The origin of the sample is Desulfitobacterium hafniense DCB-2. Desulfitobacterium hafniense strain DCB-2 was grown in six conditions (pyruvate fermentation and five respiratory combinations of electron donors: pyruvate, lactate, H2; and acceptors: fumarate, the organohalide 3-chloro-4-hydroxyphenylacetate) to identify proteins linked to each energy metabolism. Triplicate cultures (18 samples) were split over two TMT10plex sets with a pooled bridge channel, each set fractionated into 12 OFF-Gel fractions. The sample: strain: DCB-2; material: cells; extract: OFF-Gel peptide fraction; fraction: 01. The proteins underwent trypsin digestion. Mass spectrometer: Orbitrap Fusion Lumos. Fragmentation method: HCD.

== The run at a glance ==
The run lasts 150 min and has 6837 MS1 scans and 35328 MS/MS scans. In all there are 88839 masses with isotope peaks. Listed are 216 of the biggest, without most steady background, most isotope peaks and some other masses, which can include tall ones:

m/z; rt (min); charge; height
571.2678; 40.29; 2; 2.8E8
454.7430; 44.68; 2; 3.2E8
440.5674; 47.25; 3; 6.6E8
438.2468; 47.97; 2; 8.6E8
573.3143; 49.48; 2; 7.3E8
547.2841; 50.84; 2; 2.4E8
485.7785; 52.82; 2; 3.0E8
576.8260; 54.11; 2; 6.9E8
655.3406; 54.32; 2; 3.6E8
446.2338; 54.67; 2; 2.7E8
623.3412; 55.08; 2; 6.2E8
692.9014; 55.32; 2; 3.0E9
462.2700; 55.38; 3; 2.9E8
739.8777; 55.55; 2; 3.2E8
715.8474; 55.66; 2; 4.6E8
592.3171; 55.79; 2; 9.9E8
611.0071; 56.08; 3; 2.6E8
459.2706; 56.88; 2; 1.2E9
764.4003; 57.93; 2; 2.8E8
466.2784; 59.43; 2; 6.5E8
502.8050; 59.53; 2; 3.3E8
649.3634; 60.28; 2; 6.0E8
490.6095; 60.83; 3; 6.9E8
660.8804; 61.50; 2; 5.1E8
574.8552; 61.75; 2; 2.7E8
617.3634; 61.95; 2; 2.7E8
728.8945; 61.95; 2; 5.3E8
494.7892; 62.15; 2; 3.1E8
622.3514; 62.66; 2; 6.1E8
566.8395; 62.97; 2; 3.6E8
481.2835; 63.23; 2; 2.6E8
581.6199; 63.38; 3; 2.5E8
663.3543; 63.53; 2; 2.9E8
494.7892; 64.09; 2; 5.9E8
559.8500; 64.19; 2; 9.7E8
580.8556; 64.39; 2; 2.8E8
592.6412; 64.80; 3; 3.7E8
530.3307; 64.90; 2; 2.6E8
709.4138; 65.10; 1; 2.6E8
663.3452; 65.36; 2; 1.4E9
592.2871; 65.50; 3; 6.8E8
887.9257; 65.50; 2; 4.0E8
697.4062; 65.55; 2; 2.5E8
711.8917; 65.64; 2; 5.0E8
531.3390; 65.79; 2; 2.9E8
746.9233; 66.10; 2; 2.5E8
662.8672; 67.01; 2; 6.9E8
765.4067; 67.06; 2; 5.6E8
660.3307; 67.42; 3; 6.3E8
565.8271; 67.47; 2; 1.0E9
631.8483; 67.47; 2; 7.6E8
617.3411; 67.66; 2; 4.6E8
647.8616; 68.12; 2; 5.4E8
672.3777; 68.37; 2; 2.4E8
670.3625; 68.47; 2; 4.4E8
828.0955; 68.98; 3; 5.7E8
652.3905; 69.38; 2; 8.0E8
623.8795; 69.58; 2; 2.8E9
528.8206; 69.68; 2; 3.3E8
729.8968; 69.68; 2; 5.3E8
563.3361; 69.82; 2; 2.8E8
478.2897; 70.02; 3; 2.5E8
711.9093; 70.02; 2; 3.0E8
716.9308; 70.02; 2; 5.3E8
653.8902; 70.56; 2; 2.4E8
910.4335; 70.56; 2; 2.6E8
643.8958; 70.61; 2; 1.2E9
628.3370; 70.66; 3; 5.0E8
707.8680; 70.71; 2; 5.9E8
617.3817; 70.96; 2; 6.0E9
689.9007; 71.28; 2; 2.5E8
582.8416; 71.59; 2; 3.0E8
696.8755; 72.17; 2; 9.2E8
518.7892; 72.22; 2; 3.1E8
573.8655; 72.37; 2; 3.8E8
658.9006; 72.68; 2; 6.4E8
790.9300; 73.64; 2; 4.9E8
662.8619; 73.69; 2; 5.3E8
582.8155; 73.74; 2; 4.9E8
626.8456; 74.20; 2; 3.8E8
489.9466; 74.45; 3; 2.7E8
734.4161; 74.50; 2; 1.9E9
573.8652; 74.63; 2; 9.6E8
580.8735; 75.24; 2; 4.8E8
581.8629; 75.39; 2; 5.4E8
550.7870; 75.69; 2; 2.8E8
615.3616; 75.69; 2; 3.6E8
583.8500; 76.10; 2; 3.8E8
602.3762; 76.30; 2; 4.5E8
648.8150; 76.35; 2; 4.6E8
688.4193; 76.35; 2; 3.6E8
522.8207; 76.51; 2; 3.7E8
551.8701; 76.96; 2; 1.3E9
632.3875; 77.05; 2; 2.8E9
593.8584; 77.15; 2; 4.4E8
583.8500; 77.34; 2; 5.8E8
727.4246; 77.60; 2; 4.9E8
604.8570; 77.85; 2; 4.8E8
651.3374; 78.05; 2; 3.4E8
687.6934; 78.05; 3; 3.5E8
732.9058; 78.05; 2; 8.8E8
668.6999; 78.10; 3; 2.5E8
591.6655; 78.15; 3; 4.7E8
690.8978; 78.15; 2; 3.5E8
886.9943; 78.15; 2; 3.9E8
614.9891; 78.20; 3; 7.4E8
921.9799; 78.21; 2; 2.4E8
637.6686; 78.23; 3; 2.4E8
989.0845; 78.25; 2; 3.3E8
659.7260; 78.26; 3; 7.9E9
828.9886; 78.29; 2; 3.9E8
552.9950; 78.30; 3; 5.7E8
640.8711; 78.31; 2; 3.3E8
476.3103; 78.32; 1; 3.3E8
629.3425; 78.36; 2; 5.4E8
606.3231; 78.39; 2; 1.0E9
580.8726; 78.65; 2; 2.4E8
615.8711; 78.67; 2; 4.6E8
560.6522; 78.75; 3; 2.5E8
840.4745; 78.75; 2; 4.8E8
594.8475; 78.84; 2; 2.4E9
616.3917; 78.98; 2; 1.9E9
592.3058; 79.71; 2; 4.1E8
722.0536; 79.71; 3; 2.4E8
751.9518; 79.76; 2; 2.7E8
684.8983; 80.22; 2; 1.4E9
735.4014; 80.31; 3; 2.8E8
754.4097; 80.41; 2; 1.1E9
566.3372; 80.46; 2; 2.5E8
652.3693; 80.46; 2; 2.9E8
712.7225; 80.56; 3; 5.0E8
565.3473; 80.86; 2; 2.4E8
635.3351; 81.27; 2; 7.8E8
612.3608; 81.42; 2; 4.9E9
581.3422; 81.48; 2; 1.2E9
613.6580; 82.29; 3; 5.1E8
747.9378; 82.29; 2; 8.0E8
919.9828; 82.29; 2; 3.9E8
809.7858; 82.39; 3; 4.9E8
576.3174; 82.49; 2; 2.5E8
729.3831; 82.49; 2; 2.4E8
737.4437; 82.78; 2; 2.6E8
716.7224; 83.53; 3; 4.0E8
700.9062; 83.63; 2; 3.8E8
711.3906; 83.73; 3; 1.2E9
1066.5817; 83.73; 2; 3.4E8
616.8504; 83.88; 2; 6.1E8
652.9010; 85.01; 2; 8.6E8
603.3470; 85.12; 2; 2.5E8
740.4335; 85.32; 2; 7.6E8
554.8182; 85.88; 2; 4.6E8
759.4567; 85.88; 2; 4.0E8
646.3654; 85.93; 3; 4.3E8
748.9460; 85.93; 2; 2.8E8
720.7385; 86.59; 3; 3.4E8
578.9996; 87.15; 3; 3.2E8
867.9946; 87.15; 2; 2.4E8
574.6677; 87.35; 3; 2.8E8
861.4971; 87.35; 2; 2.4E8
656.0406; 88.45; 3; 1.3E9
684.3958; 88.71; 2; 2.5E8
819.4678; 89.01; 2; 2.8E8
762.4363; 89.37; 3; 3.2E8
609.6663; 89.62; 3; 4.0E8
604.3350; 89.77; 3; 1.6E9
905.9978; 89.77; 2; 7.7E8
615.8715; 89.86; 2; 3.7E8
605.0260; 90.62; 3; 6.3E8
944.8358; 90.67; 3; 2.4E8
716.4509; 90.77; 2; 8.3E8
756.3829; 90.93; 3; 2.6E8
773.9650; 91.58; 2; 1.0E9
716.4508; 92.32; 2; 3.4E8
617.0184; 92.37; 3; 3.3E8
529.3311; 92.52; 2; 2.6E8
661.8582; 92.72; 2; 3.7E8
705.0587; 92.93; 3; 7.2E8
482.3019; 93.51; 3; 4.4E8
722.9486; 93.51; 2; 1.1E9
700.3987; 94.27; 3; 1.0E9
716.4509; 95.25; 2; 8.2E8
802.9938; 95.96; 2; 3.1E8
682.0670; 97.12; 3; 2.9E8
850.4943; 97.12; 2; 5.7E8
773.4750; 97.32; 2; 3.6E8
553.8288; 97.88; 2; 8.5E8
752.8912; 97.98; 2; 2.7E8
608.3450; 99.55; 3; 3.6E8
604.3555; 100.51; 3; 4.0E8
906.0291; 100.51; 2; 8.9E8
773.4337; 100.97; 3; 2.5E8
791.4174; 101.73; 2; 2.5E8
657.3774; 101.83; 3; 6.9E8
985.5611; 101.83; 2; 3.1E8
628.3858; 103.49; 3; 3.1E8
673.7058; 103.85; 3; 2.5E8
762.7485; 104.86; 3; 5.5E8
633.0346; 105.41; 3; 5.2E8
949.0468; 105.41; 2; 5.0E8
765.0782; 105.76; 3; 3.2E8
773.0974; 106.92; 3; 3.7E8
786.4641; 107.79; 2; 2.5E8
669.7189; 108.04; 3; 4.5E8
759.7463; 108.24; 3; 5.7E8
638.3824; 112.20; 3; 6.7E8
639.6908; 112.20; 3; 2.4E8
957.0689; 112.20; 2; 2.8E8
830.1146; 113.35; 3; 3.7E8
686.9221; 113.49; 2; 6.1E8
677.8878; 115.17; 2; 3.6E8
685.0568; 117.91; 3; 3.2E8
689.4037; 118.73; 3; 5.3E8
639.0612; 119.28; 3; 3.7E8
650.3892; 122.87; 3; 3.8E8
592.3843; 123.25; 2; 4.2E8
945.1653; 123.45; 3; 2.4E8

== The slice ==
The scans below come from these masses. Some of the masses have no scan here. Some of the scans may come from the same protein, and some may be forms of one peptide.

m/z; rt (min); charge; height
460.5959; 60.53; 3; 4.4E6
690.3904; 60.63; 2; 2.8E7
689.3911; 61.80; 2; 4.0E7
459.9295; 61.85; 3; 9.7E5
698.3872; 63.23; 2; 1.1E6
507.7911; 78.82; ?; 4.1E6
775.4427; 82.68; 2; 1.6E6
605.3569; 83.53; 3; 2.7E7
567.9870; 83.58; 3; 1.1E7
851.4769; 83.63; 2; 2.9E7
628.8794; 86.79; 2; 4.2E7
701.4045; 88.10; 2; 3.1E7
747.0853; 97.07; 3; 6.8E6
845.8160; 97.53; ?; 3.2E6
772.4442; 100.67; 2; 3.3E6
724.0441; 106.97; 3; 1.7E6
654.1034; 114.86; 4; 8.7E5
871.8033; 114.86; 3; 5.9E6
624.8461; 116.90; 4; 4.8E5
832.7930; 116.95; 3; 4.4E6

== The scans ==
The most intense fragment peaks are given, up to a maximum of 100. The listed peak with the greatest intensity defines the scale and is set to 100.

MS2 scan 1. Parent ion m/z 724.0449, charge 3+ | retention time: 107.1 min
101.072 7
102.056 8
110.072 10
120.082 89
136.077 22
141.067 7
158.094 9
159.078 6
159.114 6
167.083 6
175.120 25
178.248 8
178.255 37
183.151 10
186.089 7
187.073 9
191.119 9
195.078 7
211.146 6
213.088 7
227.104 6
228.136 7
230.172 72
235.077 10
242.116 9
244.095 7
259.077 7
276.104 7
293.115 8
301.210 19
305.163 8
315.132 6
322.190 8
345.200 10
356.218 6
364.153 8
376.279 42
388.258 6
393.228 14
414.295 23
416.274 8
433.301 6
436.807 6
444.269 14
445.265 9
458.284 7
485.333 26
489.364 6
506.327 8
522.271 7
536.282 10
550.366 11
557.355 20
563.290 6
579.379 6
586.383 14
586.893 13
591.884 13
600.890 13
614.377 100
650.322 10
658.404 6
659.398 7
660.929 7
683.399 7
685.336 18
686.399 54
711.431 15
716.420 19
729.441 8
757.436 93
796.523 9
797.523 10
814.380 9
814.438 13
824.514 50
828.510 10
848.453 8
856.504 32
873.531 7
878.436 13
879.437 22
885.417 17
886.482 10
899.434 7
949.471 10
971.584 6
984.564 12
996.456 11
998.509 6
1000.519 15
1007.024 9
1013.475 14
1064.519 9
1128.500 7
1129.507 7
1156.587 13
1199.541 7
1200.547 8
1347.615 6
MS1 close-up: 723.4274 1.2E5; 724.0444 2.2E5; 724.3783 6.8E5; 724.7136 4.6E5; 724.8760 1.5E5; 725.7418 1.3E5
Possible identities: {"[+229.1629]-AIAEPLFADQAEYEAFR": 0.99}
Source protein: CoA-substrate-specific enzyme activase (Dhaf_2933, B8FYN3)
What each peak is:
175.120: y1
322.190: y2
393.228: y3
522.271: y4
685.336: y5
814.380: y6
885.417: y7
1013.475: y8
1128.500: y9
1199.541: y10
301.210: b1
414.295: b2
485.333: b3
614.377: b4
711.431: b5
824.514: b6
971.584: b7
158.094: y1-NH3
305.163: y2-NH3
996.456: y8-NH3
586.383: a4
796.523: a6
315.132: ADQ internal
364.153: AEY internal
101.072: immonium Q
102.056: immonium E
120.082: immonium F
136.077: immonium Y
230.172: cleaved tag
1129.507: y9+i
1200.547: y10+i

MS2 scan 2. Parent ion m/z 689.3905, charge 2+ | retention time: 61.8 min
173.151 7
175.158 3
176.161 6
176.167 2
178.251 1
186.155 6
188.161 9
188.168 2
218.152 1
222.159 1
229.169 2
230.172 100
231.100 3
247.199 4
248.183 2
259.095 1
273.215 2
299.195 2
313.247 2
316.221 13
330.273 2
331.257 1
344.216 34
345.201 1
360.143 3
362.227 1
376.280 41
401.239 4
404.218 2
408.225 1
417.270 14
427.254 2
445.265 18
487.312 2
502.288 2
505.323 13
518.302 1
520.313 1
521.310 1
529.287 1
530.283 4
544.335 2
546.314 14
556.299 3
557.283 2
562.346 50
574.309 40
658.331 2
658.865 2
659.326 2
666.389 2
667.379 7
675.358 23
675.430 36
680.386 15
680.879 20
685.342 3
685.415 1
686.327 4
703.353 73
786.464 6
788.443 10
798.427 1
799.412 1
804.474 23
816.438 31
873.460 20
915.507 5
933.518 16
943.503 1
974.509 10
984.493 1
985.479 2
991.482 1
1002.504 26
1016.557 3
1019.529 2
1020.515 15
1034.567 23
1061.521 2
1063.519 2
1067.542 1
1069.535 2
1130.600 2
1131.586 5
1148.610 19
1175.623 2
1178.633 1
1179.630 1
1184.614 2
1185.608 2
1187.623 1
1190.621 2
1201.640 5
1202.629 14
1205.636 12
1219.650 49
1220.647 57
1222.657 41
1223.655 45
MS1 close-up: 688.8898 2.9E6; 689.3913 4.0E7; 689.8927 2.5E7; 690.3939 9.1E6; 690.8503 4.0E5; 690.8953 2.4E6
Possible identities: {"[+229.1629]-NTEELGEK[+229.1629]": 0.99}
Source protein: CoA-substrate-specific enzyme activase (Dhaf_2933, B8FYN3)
What each peak is:
376.280: y1
505.323: y2
562.346: y3
675.430: y4
804.474: y5
933.518: y6
1034.567: y7
344.216: b1
445.265: b2
574.309: b3
703.353: b4
816.438: b5
873.460: b6
1002.504: b7
487.312: y2-H2O
544.335: y3-H2O
786.464: y5-H2O
915.507: y6-H2O
1016.557: y7-H2O
427.254: b2-H2O
556.299: b3-H2O
557.283: b3-NH3
685.342: b4-H2O
686.327: b4-NH3
798.427: b5-H2O
799.412: b5-NH3
984.493: b7-H2O
985.479: b7-NH3
316.221: a1
417.270: a2
546.314: a3
675.358: a4
788.443: a5
974.509: a7
680.386: prec-H2O^2
680.879: prec-NH3^2
231.100: TE internal
259.095: EE internal
360.143: TEE internal
230.172: cleaved tag

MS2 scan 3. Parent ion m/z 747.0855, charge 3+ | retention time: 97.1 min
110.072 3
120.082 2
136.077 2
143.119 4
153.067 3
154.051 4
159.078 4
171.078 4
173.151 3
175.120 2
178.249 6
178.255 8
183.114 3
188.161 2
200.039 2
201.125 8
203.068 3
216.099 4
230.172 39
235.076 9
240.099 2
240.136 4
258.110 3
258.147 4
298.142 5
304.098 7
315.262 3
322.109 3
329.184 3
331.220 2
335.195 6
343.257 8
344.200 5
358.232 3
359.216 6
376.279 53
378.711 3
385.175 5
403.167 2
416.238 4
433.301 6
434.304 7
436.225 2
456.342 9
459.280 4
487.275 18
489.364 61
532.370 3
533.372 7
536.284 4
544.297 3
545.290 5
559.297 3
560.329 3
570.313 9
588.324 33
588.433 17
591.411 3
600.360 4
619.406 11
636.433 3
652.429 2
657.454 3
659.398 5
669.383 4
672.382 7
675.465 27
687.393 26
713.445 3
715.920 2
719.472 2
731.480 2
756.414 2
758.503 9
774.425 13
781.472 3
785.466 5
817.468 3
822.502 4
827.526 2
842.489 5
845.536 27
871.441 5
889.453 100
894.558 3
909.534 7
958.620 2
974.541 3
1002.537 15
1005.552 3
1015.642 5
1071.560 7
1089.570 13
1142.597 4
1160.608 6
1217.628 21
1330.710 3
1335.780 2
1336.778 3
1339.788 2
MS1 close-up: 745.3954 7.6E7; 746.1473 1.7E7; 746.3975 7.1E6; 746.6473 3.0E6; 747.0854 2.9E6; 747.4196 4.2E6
Possible identities: {"[+229.1629]-EGATVSDISAGISM[+15.9949]SVIK[+229.1629]": 0.99}
Source protein: CoA-substrate-specific enzyme activase (Dhaf_2933, B8FYN3)
What each peak is:
376.279: y1
489.364: y2
588.433: y3
675.465: y4
822.502: y5
909.534: y6
359.216: b1
416.238: b2
487.275: b3
588.324: b4
687.393: b5
774.425: b6
889.453: b7
1002.537: b8
1089.570: b9
1160.608: b10
1217.628: b11
1330.710: b12
657.454: y4-H2O
758.503: y5-CH4SO
845.536: y6-CH4SO
958.620: y7-CH4SO
1015.642: y8-CH4SO
817.468: y14-H2O^2
570.313: b4-H2O
669.383: b5-H2O
756.414: b6-H2O
871.441: b7-H2O
1071.560: b9-H2O
1142.597: b10-H2O
331.220: a1
459.280: a3
560.329: a4
659.398: a5
974.541: a8
159.078: SA internal
183.114: TV-H2O internal
201.125: TV internal
203.068: SD internal
216.099: SAG internal
235.076: SM[+15.9949] internal
240.136: GIS-H2O internal
258.147: GIS internal
304.098: SM[+15.9949]S-H2O internal
322.109: SM[+15.9949]S internal
329.184: GATV internal
230.172: cleaved tag

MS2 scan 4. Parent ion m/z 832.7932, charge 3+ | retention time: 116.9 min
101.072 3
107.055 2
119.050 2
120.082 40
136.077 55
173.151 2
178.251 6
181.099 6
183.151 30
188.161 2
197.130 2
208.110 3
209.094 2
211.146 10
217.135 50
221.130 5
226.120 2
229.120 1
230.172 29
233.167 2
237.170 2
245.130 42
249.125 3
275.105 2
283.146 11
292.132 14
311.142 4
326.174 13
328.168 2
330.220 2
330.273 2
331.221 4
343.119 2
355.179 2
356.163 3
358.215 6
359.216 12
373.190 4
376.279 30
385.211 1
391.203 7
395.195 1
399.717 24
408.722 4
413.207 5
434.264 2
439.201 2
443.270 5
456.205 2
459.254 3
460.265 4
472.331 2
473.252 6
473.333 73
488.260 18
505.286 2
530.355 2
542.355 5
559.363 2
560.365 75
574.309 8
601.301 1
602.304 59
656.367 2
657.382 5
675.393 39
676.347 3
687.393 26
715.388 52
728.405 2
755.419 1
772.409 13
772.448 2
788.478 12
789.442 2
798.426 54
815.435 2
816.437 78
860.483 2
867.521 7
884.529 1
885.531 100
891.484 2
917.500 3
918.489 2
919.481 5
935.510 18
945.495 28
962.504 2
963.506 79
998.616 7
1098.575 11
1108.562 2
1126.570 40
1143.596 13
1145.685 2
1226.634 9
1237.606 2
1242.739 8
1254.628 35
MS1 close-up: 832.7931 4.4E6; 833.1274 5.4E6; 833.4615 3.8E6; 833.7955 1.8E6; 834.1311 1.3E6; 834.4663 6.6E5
Possible identities: {"[+229.1629]-EENITFYQPFLPIDSPK[+229.1629]": 0.99}
Source protein: CoA-substrate-specific enzyme activase (Dhaf_2933, B8FYN3)
What each peak is:
376.279: y1
473.333: y2
237.170: y2^2
560.365: y3
675.393: y4
788.478: y5
885.531: y6
443.270: y6^2
998.616: y7
1145.685: y8
1242.739: y9
359.216: b1
488.260: b2
602.304: b3
715.388: b4
816.437: b5
963.506: b6
1126.570: b7
1254.628: b8
542.355: y3-H2O
657.382: y4-H2O
867.521: y6-H2O
434.264: y6-H2O^2
798.426: b5-H2O
945.495: b6-H2O
1108.562: b7-H2O
1237.606: b8-NH3
331.221: a1
460.265: a2
574.309: a3
687.393: a4
935.510: a6
1098.575: a7
1226.634: a8
183.151: LP-CO internal
211.146: LP internal
217.135: PF-CO internal
221.130: TF-CO internal
226.120: QP internal
229.120: ID internal
245.130: PF internal
249.125: TF internal
283.146: FY-CO internal
292.132: YQ internal
311.142: FY internal
326.174: PID internal
358.215: PFL internal
373.190: QPF internal
413.207: PIDS internal
439.201: FYQ internal
101.072: immonium Q
120.082: immonium F
136.077: immonium Y
230.172: cleaved tag

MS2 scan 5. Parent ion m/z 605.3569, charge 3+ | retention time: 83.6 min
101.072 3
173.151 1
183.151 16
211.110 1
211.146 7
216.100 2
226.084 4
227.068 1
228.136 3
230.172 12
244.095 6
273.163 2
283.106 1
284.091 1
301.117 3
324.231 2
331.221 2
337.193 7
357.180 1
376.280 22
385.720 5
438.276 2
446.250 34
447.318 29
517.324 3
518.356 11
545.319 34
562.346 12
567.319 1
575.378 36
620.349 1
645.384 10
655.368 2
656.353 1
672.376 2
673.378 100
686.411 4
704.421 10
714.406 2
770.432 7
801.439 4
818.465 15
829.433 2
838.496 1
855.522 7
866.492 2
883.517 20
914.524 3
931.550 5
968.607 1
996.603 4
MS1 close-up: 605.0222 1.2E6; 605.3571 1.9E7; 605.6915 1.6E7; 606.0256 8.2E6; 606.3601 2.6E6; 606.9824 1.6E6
Possible identities: {"[+229.1629]-TDVQPLLNEGAAK[+229.1629]": 0.99}
Source protein: CoA-substrate-specific enzyme activase (Dhaf_2933, B8FYN3)
What each peak is:
376.280: y1
447.318: y2
518.356: y3
575.378: y4
704.421: y5
818.465: y6
931.550: y7
331.221: b1
446.250: b2
545.319: b3
673.378: b4
770.432: b5
883.517: b6
996.603: b7
686.411: y5-H2O
801.439: y6-NH3
914.524: y7-NH3
562.346: y9-H2O^2
655.368: b4-H2O
656.353: b4-NH3
866.492: b6-NH3
517.324: a3
645.384: a4
855.522: a6
968.607: a7
183.151: PL-CO internal
211.146: PL internal
216.100: NE-CO internal
226.084: NE-H2O internal
228.136: VQ internal
244.095: NE internal
283.106: NEG-H2O internal
301.117: NEG internal
324.231: PLL internal
357.180: LNE internal
438.276: VQPL internal
567.319: PLLNE internal
101.072: immonium Q
230.172: cleaved tag

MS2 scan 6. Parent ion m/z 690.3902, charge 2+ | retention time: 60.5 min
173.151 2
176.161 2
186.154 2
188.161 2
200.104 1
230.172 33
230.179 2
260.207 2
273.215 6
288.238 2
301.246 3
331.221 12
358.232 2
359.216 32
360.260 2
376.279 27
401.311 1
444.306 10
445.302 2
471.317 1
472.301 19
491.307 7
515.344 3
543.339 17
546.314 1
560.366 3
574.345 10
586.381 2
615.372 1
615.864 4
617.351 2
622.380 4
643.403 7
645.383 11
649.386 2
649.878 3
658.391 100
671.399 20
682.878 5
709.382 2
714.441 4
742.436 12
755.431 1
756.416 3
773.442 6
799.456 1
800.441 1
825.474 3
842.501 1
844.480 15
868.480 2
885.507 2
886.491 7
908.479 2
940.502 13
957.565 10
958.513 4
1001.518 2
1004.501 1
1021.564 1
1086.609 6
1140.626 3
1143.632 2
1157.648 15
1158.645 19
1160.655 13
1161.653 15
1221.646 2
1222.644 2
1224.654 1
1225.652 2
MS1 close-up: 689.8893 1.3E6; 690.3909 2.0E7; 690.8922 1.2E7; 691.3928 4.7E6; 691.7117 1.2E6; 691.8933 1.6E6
Possible identities: {"[+229.1629]-EIAQAM[+15.9949]DK[+229.1629]": 0.99}
Source protein: CoA-substrate-specific enzyme activase (Dhaf_2933, B8FYN3)
What each peak is:
376.279: y1
491.307: y2
709.382: y4
908.479: y6
1021.564: y7
359.216: b1
472.301: b2
543.339: b3
671.399: b4
742.436: b5
1004.501: b7
574.345: y3-CH4SO
645.383: y4-CH4SO
773.442: y5-CH4SO
844.480: y6-CH4SO
957.565: y7-CH4SO
825.474: b6-CH4SO
940.502: b7-CH4SO
331.221: a1
444.306: a2
515.344: a3
643.403: a4
714.441: a5
658.391: prec-CH4SO^2
230.172: cleaved tag

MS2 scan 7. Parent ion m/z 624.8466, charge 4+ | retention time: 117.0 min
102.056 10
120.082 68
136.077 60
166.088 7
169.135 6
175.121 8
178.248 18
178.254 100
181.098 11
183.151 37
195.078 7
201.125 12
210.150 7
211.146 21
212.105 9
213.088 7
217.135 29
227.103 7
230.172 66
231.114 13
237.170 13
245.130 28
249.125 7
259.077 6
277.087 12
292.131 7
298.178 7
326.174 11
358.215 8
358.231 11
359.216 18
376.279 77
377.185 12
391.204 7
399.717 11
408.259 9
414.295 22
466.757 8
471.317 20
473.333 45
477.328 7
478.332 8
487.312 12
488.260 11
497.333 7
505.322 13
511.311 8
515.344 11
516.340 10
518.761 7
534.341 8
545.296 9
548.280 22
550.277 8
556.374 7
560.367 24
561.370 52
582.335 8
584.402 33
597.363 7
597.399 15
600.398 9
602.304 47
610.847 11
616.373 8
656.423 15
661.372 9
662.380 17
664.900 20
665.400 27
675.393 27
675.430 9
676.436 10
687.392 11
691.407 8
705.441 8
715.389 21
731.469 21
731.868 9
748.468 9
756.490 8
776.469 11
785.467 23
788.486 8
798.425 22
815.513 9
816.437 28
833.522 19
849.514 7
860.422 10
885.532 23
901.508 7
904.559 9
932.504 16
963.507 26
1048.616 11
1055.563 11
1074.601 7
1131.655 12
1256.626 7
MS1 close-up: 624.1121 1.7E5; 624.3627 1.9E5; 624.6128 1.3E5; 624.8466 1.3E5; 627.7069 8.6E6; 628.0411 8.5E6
Same neutral mass as scan 4, at another charge and at about the same time. Shared peaks include that scan's b6, y1, y2, y2^2, y3, y4, y5 and y6.
Possible identities: {"[+229.1629]-EENITFYQPFLPIDSPK[+229.1629]": 0.99}
Source protein: CoA-substrate-specific enzyme activase (Dhaf_2933, B8FYN3)
What each peak is:
376.279: y1
473.333: y2
237.170: y2^2
560.367: y3
675.393: y4
788.486: y5
885.532: y6
359.216: b1
488.260: b2
602.304: b3
715.389: b4
816.437: b5
963.507: b6
798.425: b5-H2O
687.392: a4
326.174: PID internal
358.215: PFL internal
102.056: immonium E
120.082: immonium F
136.077: immonium Y
230.172: cleaved tag

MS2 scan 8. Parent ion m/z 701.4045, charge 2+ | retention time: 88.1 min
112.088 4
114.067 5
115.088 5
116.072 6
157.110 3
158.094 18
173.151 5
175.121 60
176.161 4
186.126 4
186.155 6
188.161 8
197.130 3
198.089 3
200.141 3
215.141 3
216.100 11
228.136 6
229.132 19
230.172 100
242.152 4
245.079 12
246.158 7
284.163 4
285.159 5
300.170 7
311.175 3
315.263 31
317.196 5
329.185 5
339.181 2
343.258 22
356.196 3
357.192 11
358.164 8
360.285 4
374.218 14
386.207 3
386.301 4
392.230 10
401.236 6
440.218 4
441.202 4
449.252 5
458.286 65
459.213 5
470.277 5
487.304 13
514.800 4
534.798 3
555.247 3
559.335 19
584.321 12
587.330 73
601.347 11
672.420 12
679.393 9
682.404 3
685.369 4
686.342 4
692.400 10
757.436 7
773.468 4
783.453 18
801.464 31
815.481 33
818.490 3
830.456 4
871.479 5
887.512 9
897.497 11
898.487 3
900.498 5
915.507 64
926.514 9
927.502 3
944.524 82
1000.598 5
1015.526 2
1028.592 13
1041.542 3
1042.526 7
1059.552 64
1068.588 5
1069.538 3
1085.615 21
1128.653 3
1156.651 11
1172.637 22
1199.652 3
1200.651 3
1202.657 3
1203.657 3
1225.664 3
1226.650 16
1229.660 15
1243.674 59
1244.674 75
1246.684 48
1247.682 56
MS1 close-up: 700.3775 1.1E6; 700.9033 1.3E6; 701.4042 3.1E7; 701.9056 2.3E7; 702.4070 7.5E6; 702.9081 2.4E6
Possible identities: {"[+229.1629]-IDEITNLGAAR": 0.99}
Source protein: CoA-substrate-specific enzyme activase (Dhaf_2933, B8FYN3)
What each peak is:
175.121: y1
246.158: y2
317.196: y3
374.218: y4
487.304: y5
601.347: y6
815.481: y8
944.524: y9
1059.552: y10
343.258: b1
458.286: b2
587.330: b3
801.464: b5
915.507: b6
1028.592: b7
1085.615: b8
1156.651: b9
157.110: y1-H2O
158.094: y1-NH3
229.132: y2-NH3
300.170: y3-NH3
357.192: y4-NH3
470.277: y5-NH3
584.321: y6-NH3
685.369: y7-NH3
926.514: y9-H2O
927.502: y9-NH3
1041.542: y10-H2O
1042.526: y10-NH3
682.404: b4-H2O
783.453: b5-H2O
897.497: b6-H2O
898.487: b6-NH3
1068.588: b8-NH3
315.263: a1
559.335: a3
773.468: a5
887.512: a6
1000.598: a7
1128.653: a9
692.400: prec-H2O^2
197.130: IT-H2O internal
198.089: TN-H2O internal
200.141: NL-CO internal
215.141: IT internal
216.100: TN internal
228.136: NL internal
242.152: LGA internal
245.079: DE internal
285.159: NLG internal
311.175: ITN-H2O internal
329.185: ITN internal
356.196: NLGA internal
358.164: DEI internal
386.207: TNLG internal
459.213: DEIT internal
112.088: immonium R-NH3
230.172: cleaved tag

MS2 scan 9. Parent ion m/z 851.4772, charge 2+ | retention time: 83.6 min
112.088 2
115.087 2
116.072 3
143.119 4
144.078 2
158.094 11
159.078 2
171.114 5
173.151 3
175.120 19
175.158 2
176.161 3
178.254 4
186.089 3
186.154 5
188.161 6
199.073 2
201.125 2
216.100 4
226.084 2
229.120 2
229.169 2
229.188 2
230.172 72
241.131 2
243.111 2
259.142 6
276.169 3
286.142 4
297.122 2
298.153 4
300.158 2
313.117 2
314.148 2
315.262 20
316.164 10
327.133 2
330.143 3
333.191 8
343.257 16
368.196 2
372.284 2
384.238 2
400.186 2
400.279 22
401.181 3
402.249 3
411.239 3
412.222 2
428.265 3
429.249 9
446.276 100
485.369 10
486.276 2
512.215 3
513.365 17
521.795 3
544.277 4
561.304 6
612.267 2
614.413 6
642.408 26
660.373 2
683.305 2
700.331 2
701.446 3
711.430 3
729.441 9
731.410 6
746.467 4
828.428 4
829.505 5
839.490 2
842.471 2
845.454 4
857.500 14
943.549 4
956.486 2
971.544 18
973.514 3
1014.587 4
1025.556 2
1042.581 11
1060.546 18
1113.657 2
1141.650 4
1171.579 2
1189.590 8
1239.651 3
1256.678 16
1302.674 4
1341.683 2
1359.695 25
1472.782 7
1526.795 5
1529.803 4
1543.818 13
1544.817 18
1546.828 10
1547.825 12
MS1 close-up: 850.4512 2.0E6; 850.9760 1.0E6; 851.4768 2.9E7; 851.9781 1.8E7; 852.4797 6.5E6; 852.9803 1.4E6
Possible identities: {"[+229.1629]-IGLESQNAVDLGTR": 0.99}
Source protein: CoA-substrate-specific enzyme activase (Dhaf_2933, B8FYN3)
What each peak is:
175.120: y1
276.169: y2
333.191: y3
446.276: y4
561.304: y5
660.373: y6
731.410: y7
845.454: y8
973.514: y9
1060.546: y10
1189.590: y11
1302.674: y12
1359.695: y13
343.257: b1
400.279: b2
513.365: b3
642.408: b4
729.441: b5
857.500: b6
971.544: b7
1042.581: b8
1141.650: b9
1256.678: b10
158.094: y1-NH3
259.142: y2-NH3
316.164: y3-NH3
428.265: y4-H2O
429.249: y4-NH3
544.277: y5-NH3
828.428: y8-NH3
956.486: y9-NH3
1171.579: y11-H2O
1341.683: y13-H2O
711.430: b5-H2O
839.490: b6-H2O
1025.556: b8-NH3
1239.651: b10-NH3
315.262: a1
372.284: a2
485.369: a3
614.413: a4
701.446: a5
829.505: a6
943.549: a7
1014.587: a8
1113.657: a9
842.471: prec-H2O^2
143.119: GL-CO internal
159.078: GT internal
171.114: GL internal
186.089: NA internal
201.125: DL-CO internal
216.100: SQ internal
229.120: DL internal
243.111: QN internal
286.142: AVD internal
300.158: GLE internal
314.148: QNA internal
330.143: SQN internal
400.186: NAVD internal
401.181: SQNA internal
112.088: immonium R-NH3
230.172: cleaved tag

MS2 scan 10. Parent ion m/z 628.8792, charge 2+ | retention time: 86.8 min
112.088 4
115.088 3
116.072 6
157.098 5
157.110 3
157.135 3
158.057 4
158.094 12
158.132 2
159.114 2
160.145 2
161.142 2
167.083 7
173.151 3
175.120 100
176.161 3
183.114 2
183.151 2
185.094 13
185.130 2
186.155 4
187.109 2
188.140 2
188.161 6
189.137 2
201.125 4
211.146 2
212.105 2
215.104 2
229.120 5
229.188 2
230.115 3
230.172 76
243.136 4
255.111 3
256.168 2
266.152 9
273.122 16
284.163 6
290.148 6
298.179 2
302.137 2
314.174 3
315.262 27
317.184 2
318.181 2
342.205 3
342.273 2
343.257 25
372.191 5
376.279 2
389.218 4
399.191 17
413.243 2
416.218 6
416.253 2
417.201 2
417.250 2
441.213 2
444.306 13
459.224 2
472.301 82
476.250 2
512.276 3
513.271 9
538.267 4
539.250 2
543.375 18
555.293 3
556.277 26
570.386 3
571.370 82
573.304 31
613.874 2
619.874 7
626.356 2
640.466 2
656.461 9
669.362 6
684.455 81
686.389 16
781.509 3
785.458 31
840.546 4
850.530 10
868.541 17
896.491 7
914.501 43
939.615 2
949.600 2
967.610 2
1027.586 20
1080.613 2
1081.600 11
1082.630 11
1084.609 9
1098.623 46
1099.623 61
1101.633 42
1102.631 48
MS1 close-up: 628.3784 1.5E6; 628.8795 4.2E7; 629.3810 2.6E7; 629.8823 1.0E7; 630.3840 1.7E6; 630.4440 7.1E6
Possible identities: {"[+229.1629]-IEVLPSVDR": 0.99}
Source protein: CoA-substrate-specific enzyme activase (Dhaf_2933, B8FYN3)
What each peak is:
175.120: y1
290.148: y2
389.218: y3
476.250: y4
573.304: y5
686.389: y6
785.458: y7
914.501: y8
343.257: b1
472.301: b2
571.370: b3
684.455: b4
781.509: b5
868.541: b6
967.610: b7
1082.630: b8
157.110: y1-H2O
158.094: y1-NH3
273.122: y2-NH3
372.191: y3-NH3
459.224: y4-NH3
230.115: y4-NH3^2
555.293: y5-H2O
556.277: y5-NH3
669.362: y6-NH3
896.491: y8-H2O
850.530: b6-H2O
949.600: b7-H2O
315.262: a1
444.306: a2
543.375: a3
656.461: a4
840.546: a6
939.615: a7
619.874: prec-H2O^2
157.098: PS-CO internal
159.114: SV-CO internal
167.083: PS-H2O internal
183.151: LP-CO internal
185.094: PS internal
187.109: SV internal
201.125: EV-CO internal
211.146: LP internal
215.104: VD internal
229.120: EV internal
266.152: PSV-H2O internal
284.163: PSV internal
298.179: LPS internal
302.137: SVD internal
342.205: EVL internal
399.191: PSVD internal
112.088: immonium R-NH3
230.172: cleaved tag

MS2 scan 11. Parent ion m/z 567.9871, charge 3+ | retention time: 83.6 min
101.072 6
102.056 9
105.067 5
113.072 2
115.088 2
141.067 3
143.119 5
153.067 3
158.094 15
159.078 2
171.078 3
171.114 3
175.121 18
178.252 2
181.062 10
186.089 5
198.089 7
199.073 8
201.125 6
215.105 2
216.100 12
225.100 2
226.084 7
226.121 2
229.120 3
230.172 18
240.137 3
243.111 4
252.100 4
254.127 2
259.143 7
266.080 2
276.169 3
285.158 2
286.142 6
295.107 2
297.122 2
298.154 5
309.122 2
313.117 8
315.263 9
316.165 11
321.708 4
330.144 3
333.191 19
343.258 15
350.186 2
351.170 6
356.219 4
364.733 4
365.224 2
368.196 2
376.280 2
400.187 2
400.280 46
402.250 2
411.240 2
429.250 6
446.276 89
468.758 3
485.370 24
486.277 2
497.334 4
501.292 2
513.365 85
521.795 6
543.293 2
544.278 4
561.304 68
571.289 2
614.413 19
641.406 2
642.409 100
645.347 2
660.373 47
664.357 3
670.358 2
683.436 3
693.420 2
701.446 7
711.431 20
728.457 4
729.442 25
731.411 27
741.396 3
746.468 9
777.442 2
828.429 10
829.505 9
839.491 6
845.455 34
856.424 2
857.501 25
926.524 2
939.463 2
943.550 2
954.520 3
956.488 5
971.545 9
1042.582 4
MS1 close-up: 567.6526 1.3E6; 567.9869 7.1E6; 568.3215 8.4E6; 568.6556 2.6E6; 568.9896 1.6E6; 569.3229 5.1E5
Same neutral mass as scan 9, at another charge and at about the same time. The peaks in common include scan 9's y1, y2, y3, y4, y5, y6, y7 and y8.
Possible identities: {"[+229.1629]-IGLESQNAVDLGTR": 0.99}
Source protein: CoA-substrate-specific enzyme activase (Dhaf_2933, B8FYN3)
What each peak is:
175.121: y1
276.169: y2
333.191: y3
446.276: y4
561.304: y5
660.373: y6
731.411: y7
845.455: y8
343.258: b1
400.280: b2
513.365: b3
642.409: b4
729.442: b5
857.501: b6
971.545: b7
1042.582: b8
158.094: y1-NH3
259.143: y2-NH3
316.165: y3-NH3
429.250: y4-NH3
543.293: y5-H2O
544.278: y5-NH3
828.429: y8-NH3
956.488: y9-NH3
711.431: b5-H2O
839.491: b6-H2O
954.520: b7-NH3
315.263: a1
485.370: a3
614.413: a4
701.446: a5
829.505: a6
943.550: a7
141.067: GT-H2O internal
143.119: GL-CO internal
159.078: GT internal
171.114: GL internal
186.089: NA internal
198.089: SQ-H2O internal
201.125: DL-CO internal
215.105: VD internal
216.100: SQ internal
229.120: DL internal
243.111: QN internal
285.158: NAV internal
286.142: AVD internal
330.144: SQN internal
400.187: NAVD internal
101.072: immonium Q
102.056: immonium E
230.172: cleaved tag

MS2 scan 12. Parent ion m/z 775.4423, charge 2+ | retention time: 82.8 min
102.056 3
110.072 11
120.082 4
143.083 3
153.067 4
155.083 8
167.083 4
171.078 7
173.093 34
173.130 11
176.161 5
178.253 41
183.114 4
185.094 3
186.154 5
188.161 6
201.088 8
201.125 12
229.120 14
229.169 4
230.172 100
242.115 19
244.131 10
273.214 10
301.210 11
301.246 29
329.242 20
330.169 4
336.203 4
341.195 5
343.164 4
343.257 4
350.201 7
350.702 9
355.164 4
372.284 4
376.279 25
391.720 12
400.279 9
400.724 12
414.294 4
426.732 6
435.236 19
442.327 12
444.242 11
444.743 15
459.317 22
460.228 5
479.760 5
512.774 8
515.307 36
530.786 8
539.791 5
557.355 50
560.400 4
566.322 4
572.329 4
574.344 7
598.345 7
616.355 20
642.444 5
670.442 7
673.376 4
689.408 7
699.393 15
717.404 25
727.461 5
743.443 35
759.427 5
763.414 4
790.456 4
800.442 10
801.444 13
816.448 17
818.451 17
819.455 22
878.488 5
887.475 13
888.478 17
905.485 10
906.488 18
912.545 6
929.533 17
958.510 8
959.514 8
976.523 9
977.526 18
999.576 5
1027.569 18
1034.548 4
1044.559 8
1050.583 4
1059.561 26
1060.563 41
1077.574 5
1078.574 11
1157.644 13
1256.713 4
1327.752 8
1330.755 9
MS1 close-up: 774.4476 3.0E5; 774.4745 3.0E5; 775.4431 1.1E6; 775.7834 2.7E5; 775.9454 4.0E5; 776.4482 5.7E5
Possible identities: {"[+229.1629]-VLDIGGQDM[+15.9949]K[+229.1629]": 0.85}
Source protein: CoA-substrate-specific enzyme activase (Dhaf_2933, B8FYN3)
What each peak is:
376.279: y1
329.242: b1
442.327: b2
557.355: b3
670.442: b4
727.461: b5
912.545: b7
1027.569: b8
459.317: y2-CH4SO
574.344: y3-CH4SO
759.427: y5-CH4SO
816.448: y6-CH4SO
929.533: y7-CH4SO
1044.559: y8-CH4SO
1157.644: y9-CH4SO
301.246: a1
642.444: a4
999.576: a8
743.443: prec-CH4SO^2
230.172: cleaved tag

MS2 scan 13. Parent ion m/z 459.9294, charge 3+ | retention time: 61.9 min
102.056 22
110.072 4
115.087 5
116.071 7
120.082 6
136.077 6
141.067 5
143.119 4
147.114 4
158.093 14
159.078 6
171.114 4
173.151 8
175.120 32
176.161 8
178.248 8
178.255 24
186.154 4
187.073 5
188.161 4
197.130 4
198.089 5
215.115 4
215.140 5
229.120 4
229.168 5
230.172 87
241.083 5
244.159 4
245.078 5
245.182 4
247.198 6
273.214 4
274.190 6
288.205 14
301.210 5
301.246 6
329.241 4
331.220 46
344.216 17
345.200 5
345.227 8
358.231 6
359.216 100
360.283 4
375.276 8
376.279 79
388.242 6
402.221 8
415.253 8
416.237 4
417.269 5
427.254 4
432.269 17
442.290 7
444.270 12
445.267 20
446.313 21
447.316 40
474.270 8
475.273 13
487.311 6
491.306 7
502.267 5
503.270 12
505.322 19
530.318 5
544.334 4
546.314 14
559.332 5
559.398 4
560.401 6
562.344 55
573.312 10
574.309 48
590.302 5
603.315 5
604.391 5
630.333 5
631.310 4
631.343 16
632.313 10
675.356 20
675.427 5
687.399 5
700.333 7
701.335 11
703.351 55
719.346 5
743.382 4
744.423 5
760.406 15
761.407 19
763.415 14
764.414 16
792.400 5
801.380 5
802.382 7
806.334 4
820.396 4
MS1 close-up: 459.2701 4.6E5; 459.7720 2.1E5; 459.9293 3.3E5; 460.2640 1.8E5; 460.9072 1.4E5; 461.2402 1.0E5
The same neutral mass as scan 2, at another charge and at about the same time. Shared peaks include that scan's b1, b2, b3, b4, y1, y2, y3 and y4.
Possible identities: {"[+229.1629]-NTEELGEK[+229.1629]": 0.99}
Source protein: CoA-substrate-specific enzyme activase (Dhaf_2933, B8FYN3)
What each peak is:
376.279: y1
505.322: y2
562.344: y3
675.427: y4
344.216: b1
445.267: b2
574.309: b3
703.351: b4
487.311: y2-H2O
244.159: y2-H2O^2
544.334: y3-H2O
427.254: b2-H2O
417.269: a2
546.314: a3
675.356: a4
102.056: immonium E
230.172: cleaved tag
Likely interfering peptide: [+229.1629]-GDTESTLAK[+229.1629] (3+), giving b2 402.221, y2 447.316, b3 503.270, y3 560.401, b4 632.313, b5 719.346, b6 820.396

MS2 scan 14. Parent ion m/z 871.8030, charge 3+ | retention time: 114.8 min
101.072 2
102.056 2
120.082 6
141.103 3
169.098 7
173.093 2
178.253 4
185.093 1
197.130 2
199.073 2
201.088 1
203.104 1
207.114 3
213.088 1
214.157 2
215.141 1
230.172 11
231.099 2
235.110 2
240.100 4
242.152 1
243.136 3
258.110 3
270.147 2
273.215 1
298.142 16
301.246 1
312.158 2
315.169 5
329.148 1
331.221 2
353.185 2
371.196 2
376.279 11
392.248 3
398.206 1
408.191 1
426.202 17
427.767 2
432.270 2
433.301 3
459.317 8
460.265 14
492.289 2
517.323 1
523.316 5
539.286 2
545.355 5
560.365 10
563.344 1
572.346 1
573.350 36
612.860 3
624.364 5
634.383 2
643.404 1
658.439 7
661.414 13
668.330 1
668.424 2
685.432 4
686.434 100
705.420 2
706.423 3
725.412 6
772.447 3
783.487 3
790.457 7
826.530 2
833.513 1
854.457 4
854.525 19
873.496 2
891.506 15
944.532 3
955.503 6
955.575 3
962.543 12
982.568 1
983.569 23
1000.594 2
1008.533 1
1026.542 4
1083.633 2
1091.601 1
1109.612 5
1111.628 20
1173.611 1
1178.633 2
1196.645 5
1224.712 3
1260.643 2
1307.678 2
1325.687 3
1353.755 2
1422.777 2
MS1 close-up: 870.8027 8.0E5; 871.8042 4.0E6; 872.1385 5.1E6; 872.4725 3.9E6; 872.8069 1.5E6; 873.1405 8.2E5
Possible identities: {"[+229.1629]-TELLPAEQLESFATETTM[+15.9949]K[+229.1629]": 0.99}
Source protein: CoA-substrate-specific enzyme activase (Dhaf_2933, B8FYN3)
What each peak is:
376.279: y1
523.316: y2
624.364: y3
725.412: y4
854.457: y5
955.503: y6
1026.542: y7
1173.611: y8
1260.643: y9
331.221: b1
460.265: b2
573.350: b3
686.434: b4
783.487: b5
854.525: b6
983.569: b7
1111.628: b8
1224.712: b9
1353.755: b10
459.317: y2-CH4SO
560.365: y3-CH4SO
661.414: y4-CH4SO
790.457: y5-CH4SO
891.506: y6-CH4SO
962.543: y7-CH4SO
1008.533: y7-H2O
1109.612: y8-CH4SO
1196.645: y9-CH4SO
1325.687: y10-CH4SO
668.424: b4-H2O
1422.777: b11-H2O
432.270: a2
545.355: a3
658.439: a4
826.530: a6
955.575: a7
1083.633: a8
141.103: PA-CO internal
169.098: PA internal
173.093: AT internal
185.093: TT-H2O internal
201.088: AE internal
203.104: TT internal
207.114: SF-CO internal
213.088: TE-H2O internal
214.157: QL-CO internal
215.141: EL-CO internal
231.099: TE internal
235.110: SF internal
240.100: EQ-H2O internal
242.152: QL internal
243.136: EL internal
258.110: EQ internal
298.142: PAE internal
329.148: AEQ internal
353.185: EQL-H2O internal
371.196: EQL internal
426.202: PAEQ internal
539.286: PAEQL internal
668.330: PAEQLE internal
101.072: immonium Q
102.056: immonium E
120.082: immonium F
230.172: cleaved tag

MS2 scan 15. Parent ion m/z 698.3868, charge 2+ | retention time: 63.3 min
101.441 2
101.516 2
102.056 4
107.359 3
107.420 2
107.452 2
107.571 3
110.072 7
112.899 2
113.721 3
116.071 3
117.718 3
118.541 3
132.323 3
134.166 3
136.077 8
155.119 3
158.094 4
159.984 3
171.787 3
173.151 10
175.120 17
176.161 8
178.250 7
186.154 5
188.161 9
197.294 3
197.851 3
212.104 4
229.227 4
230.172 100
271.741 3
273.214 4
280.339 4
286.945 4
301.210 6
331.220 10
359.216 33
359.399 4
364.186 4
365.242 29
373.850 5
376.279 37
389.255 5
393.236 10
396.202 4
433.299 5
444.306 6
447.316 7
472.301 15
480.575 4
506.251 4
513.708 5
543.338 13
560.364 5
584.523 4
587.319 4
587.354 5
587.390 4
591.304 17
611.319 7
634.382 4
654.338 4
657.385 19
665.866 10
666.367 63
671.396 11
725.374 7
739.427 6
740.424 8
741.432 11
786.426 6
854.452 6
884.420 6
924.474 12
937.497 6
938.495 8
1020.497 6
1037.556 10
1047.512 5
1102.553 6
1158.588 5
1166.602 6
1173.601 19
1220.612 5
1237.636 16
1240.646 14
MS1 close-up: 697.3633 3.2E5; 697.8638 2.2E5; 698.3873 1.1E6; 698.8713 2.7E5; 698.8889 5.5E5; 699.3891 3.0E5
Relative to scan 6, the neutral mass is about 15.99 Da heavier. The peaks in common include that scan's b1, b2, b3, b4 and y1. Moved by the same mass: scan 6's b7 to 1020.497, y4 to 725.374, y6 to 924.474, y7 to 1037.556.
Possible identities: {"[+229.1629]-EIAQAM[+31.9898]DK[+229.1629]": 0.90}
Source protein: CoA-substrate-specific enzyme activase (Dhaf_2933, B8FYN3)
What each peak is:
376.279: y1
654.338: y3
725.374: y4
924.474: y6
1037.556: y7
359.216: b1
472.301: b2
543.338: b3
671.396: b4
1020.497: b7
331.220: a1
444.306: a2
102.056: immonium E
230.172: cleaved tag

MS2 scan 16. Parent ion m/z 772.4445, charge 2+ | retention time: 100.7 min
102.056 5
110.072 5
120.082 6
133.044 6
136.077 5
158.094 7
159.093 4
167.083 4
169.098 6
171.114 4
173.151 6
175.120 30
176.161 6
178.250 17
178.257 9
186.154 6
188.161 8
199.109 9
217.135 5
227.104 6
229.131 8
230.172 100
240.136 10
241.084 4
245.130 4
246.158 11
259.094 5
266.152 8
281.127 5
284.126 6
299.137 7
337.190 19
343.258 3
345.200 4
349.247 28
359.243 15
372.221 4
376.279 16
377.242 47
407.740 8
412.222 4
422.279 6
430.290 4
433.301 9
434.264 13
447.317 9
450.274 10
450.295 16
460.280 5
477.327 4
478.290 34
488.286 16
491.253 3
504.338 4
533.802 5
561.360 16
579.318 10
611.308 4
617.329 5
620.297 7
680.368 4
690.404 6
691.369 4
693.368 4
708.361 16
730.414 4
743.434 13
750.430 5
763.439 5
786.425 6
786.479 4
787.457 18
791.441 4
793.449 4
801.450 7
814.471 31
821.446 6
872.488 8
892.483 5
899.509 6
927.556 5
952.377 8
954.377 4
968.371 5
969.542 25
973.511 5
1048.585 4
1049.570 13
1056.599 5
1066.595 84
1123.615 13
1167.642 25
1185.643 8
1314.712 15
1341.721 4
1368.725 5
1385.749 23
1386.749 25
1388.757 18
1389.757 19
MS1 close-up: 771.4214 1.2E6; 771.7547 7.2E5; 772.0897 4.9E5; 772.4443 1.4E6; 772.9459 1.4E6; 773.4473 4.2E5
Possible identities: {"[+229.1629]-FTPPAAIEEIAR": 0.99}
Source protein: CoA-substrate-specific enzyme activase (Dhaf_2933, B8FYN3)
What each peak is:
175.120: y1
246.158: y2
359.243: y3
488.286: y4
617.329: y5
730.414: y6
801.450: y7
872.488: y8
969.542: y9
1066.595: y10
533.802: y10^2
1167.642: y11
377.242: b1
478.290: b2
743.434: b5
814.471: b6
927.556: b7
1056.599: b8
1185.643: b9
158.094: y1-NH3
229.131: y2-NH3
1048.585: y10-H2O
1049.570: y10-NH3
460.280: b2-H2O
349.247: a1
450.295: a2
786.479: a6
763.439: prec-H2O^2
169.098: PA internal
171.114: TP-CO internal
199.109: TP internal
240.136: PAA internal
241.084: EE-H2O internal
259.094: EE internal
266.152: PPA internal
337.190: PPAA internal
450.274: PPAAI internal
579.318: PPAAIE internal
611.308: PAAIEE internal
102.056: immonium E
120.082: immonium F
230.172: cleaved tag

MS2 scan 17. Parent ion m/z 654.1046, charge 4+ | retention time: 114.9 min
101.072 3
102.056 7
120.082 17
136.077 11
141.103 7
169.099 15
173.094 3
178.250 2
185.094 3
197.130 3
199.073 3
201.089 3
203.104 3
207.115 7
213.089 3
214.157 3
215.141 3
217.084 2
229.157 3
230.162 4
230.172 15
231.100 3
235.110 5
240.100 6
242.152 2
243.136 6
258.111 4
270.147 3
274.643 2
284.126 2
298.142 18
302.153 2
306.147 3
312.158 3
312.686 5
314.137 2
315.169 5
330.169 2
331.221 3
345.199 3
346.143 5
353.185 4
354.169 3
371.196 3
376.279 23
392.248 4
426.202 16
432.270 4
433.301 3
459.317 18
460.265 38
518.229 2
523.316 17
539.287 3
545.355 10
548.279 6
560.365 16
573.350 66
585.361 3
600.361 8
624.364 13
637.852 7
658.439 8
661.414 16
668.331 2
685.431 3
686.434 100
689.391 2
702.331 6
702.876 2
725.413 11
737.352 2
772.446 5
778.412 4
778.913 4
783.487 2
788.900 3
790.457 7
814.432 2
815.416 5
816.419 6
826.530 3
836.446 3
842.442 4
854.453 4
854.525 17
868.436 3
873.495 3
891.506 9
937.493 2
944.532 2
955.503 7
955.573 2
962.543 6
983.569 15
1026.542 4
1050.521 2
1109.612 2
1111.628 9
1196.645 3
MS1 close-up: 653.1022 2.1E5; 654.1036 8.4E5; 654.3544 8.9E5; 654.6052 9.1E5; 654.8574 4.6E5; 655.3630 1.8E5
Same neutral mass as scan 14, in a different charge state and at about the same time. Recurring here: scan 14's b8, y1, y2, y3, y4, y5, y6 and y7.
Possible identities: {"[+229.1629]-TELLPAEQLESFATETTM[+15.9949]K[+229.1629]": 0.99}
Source protein: CoA-substrate-specific enzyme activase (Dhaf_2933, B8FYN3)
What each peak is:
376.279: y1
523.316: y2
624.364: y3
312.686: y3^2
725.413: y4
854.453: y5
955.503: y6
1026.542: y7
539.287: y17^4
331.221: b1
460.265: b2
573.350: b3
686.434: b4
783.487: b5
854.525: b6
983.569: b7
1111.628: b8
459.317: y2-CH4SO
560.365: y3-CH4SO
661.414: y4-CH4SO
790.457: y5-CH4SO
836.446: y5-H2O
891.506: y6-CH4SO
937.493: y6-H2O
962.543: y7-CH4SO
1109.612: y8-CH4SO
1196.645: y9-CH4SO
432.270: a2
545.355: a3
658.439: a4
826.530: a6
955.573: a7
141.103: PA-CO internal
169.099: PA internal
173.094: AT internal
185.094: TT-H2O internal
199.073: ES-H2O internal
201.089: AE internal
203.104: TT internal
207.115: SF-CO internal
213.089: TE-H2O internal
214.157: QL-CO internal
215.141: EL-CO internal
217.084: ES internal
231.100: TE internal
235.110: SF internal
240.100: EQ-H2O internal
242.152: QL internal
243.136: EL internal
258.111: EQ internal
298.142: PAE internal
306.147: SFA internal
312.158: LES-H2O internal
330.169: LES internal
353.185: EQL-H2O internal
371.196: EQL internal
426.202: PAEQ internal
668.331: PAEQLE internal
101.072: immonium Q
102.056: immonium E
120.082: immonium F
230.172: cleaved tag

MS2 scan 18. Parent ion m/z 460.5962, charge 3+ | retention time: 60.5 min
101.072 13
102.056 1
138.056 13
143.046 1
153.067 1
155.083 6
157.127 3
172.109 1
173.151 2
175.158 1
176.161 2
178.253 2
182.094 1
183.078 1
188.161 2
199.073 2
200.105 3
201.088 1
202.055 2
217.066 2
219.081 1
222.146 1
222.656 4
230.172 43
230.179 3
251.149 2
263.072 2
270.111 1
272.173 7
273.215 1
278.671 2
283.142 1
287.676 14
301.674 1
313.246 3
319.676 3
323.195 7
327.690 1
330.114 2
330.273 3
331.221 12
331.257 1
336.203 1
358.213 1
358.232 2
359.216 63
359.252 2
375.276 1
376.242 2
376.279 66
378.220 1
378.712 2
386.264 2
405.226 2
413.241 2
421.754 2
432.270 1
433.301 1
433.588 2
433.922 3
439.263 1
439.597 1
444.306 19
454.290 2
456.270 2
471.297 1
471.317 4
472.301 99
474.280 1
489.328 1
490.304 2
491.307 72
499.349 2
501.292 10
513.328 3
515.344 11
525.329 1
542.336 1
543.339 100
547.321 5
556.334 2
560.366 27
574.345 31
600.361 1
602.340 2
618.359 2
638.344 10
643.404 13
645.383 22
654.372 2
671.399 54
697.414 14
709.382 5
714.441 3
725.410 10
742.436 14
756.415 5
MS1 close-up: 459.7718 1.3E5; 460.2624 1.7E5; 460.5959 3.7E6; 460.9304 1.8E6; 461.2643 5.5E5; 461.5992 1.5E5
The same neutral mass as scan 6, at another charge and at about the same time. Shared peaks include that scan's b1, b2, b3, b4, b5, y1, y2 and y4.
Possible identities: {"[+229.1629]-EIAQAM[+15.9949]DK[+229.1629]": 0.99}
Source protein: CoA-substrate-specific enzyme activase (Dhaf_2933, B8FYN3)
What each peak is:
376.279: y1
491.307: y2
638.344: y3
319.676: y3^2
709.382: y4
359.216: b1
472.301: b2
543.339: b3
671.399: b4
742.436: b5
359.252: y1-NH3
474.280: y2-NH3
574.345: y3-CH4SO
287.676: y3-CH4SO^2
645.383: y4-CH4SO
454.290: b2-H2O
525.329: b3-H2O
654.372: b4-NH3
725.410: b5-NH3
331.221: a1
444.306: a2
515.344: a3
643.404: a4
714.441: a5
439.263: prec-CH4SO^3
172.109: AQ-CO internal
200.105: AQ internal
219.081: AM[+15.9949] internal
263.072: M[+15.9949]D internal
101.072: immonium Q
102.056: immonium E
230.172: cleaved tag
439.597: prec-CH4SO^3+i

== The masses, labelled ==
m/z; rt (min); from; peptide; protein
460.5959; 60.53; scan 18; [+229.1629]-EIAQAM[+15.9949]DK[+229.1629]; CoA-substrate-specific enzyme activase (B8FYN3)
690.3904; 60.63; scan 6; [+229.1629]-EIAQAM[+15.9949]DK[+229.1629]; CoA-substrate-specific enzyme activase (B8FYN3)
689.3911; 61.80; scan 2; [+229.1629]-NTEELGEK[+229.1629]; CoA-substrate-specific enzyme activase (B8FYN3)
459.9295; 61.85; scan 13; [+229.1629]-NTEELGEK[+229.1629]; CoA-substrate-specific enzyme activase (B8FYN3)
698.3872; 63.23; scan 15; [+229.1629]-EIAQAM[+31.9898]DK[+229.1629]; CoA-substrate-specific enzyme activase (B8FYN3)
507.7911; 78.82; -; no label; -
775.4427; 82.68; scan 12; [+229.1629]-VLDIGGQDM[+15.9949]K[+229.1629]; CoA-substrate-specific enzyme activase (B8FYN3)
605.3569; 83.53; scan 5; [+229.1629]-TDVQPLLNEGAAK[+229.1629]; CoA-substrate-specific enzyme activase (B8FYN3)
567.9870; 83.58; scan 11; [+229.1629]-IGLESQNAVDLGTR; CoA-substrate-specific enzyme activase (B8FYN3)
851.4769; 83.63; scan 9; [+229.1629]-IGLESQNAVDLGTR; CoA-substrate-specific enzyme activase (B8FYN3)
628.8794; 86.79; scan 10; [+229.1629]-IEVLPSVDR; CoA-substrate-specific enzyme activase (B8FYN3)
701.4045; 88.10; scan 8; [+229.1629]-IDEITNLGAAR; CoA-substrate-specific enzyme activase (B8FYN3)
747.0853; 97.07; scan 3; [+229.1629]-EGATVSDISAGISM[+15.9949]SVIK[+229.1629]; CoA-substrate-specific enzyme activase (B8FYN3)
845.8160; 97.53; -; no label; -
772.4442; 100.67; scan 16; [+229.1629]-FTPPAAIEEIAR; CoA-substrate-specific enzyme activase (B8FYN3)
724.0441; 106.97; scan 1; [+229.1629]-AIAEPLFADQAEYEAFR; CoA-substrate-specific enzyme activase (B8FYN3)
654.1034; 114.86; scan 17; [+229.1629]-TELLPAEQLESFATETTM[+15.9949]K[+229.1629]; CoA-substrate-specific enzyme activase (B8FYN3)
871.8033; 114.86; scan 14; [+229.1629]-TELLPAEQLESFATETTM[+15.9949]K[+229.1629]; CoA-substrate-specific enzyme activase (B8FYN3)
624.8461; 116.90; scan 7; [+229.1629]-EENITFYQPFLPIDSPK[+229.1629]; CoA-substrate-specific enzyme activase (B8FYN3)
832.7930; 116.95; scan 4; [+229.1629]-EENITFYQPFLPIDSPK[+229.1629]; CoA-substrate-specific enzyme activase (B8FYN3)

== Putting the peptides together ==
- Scans 1, 2, 3, 4, 5, 6, 7, 8, 9, 10, 11, 12, 13, 14, 15, 16, 17 and 18: 12 peptides of CoA-substrate-specific enzyme activase (Dhaf_2933, B8FYN3). These scans cover residues 170-182, 284-300, 418-427, 470-483, 498-515, 526-533, 586-604, 783-799, 819-826, 962-972, 1038-1046 and 1304-1315 of its 1415 residues.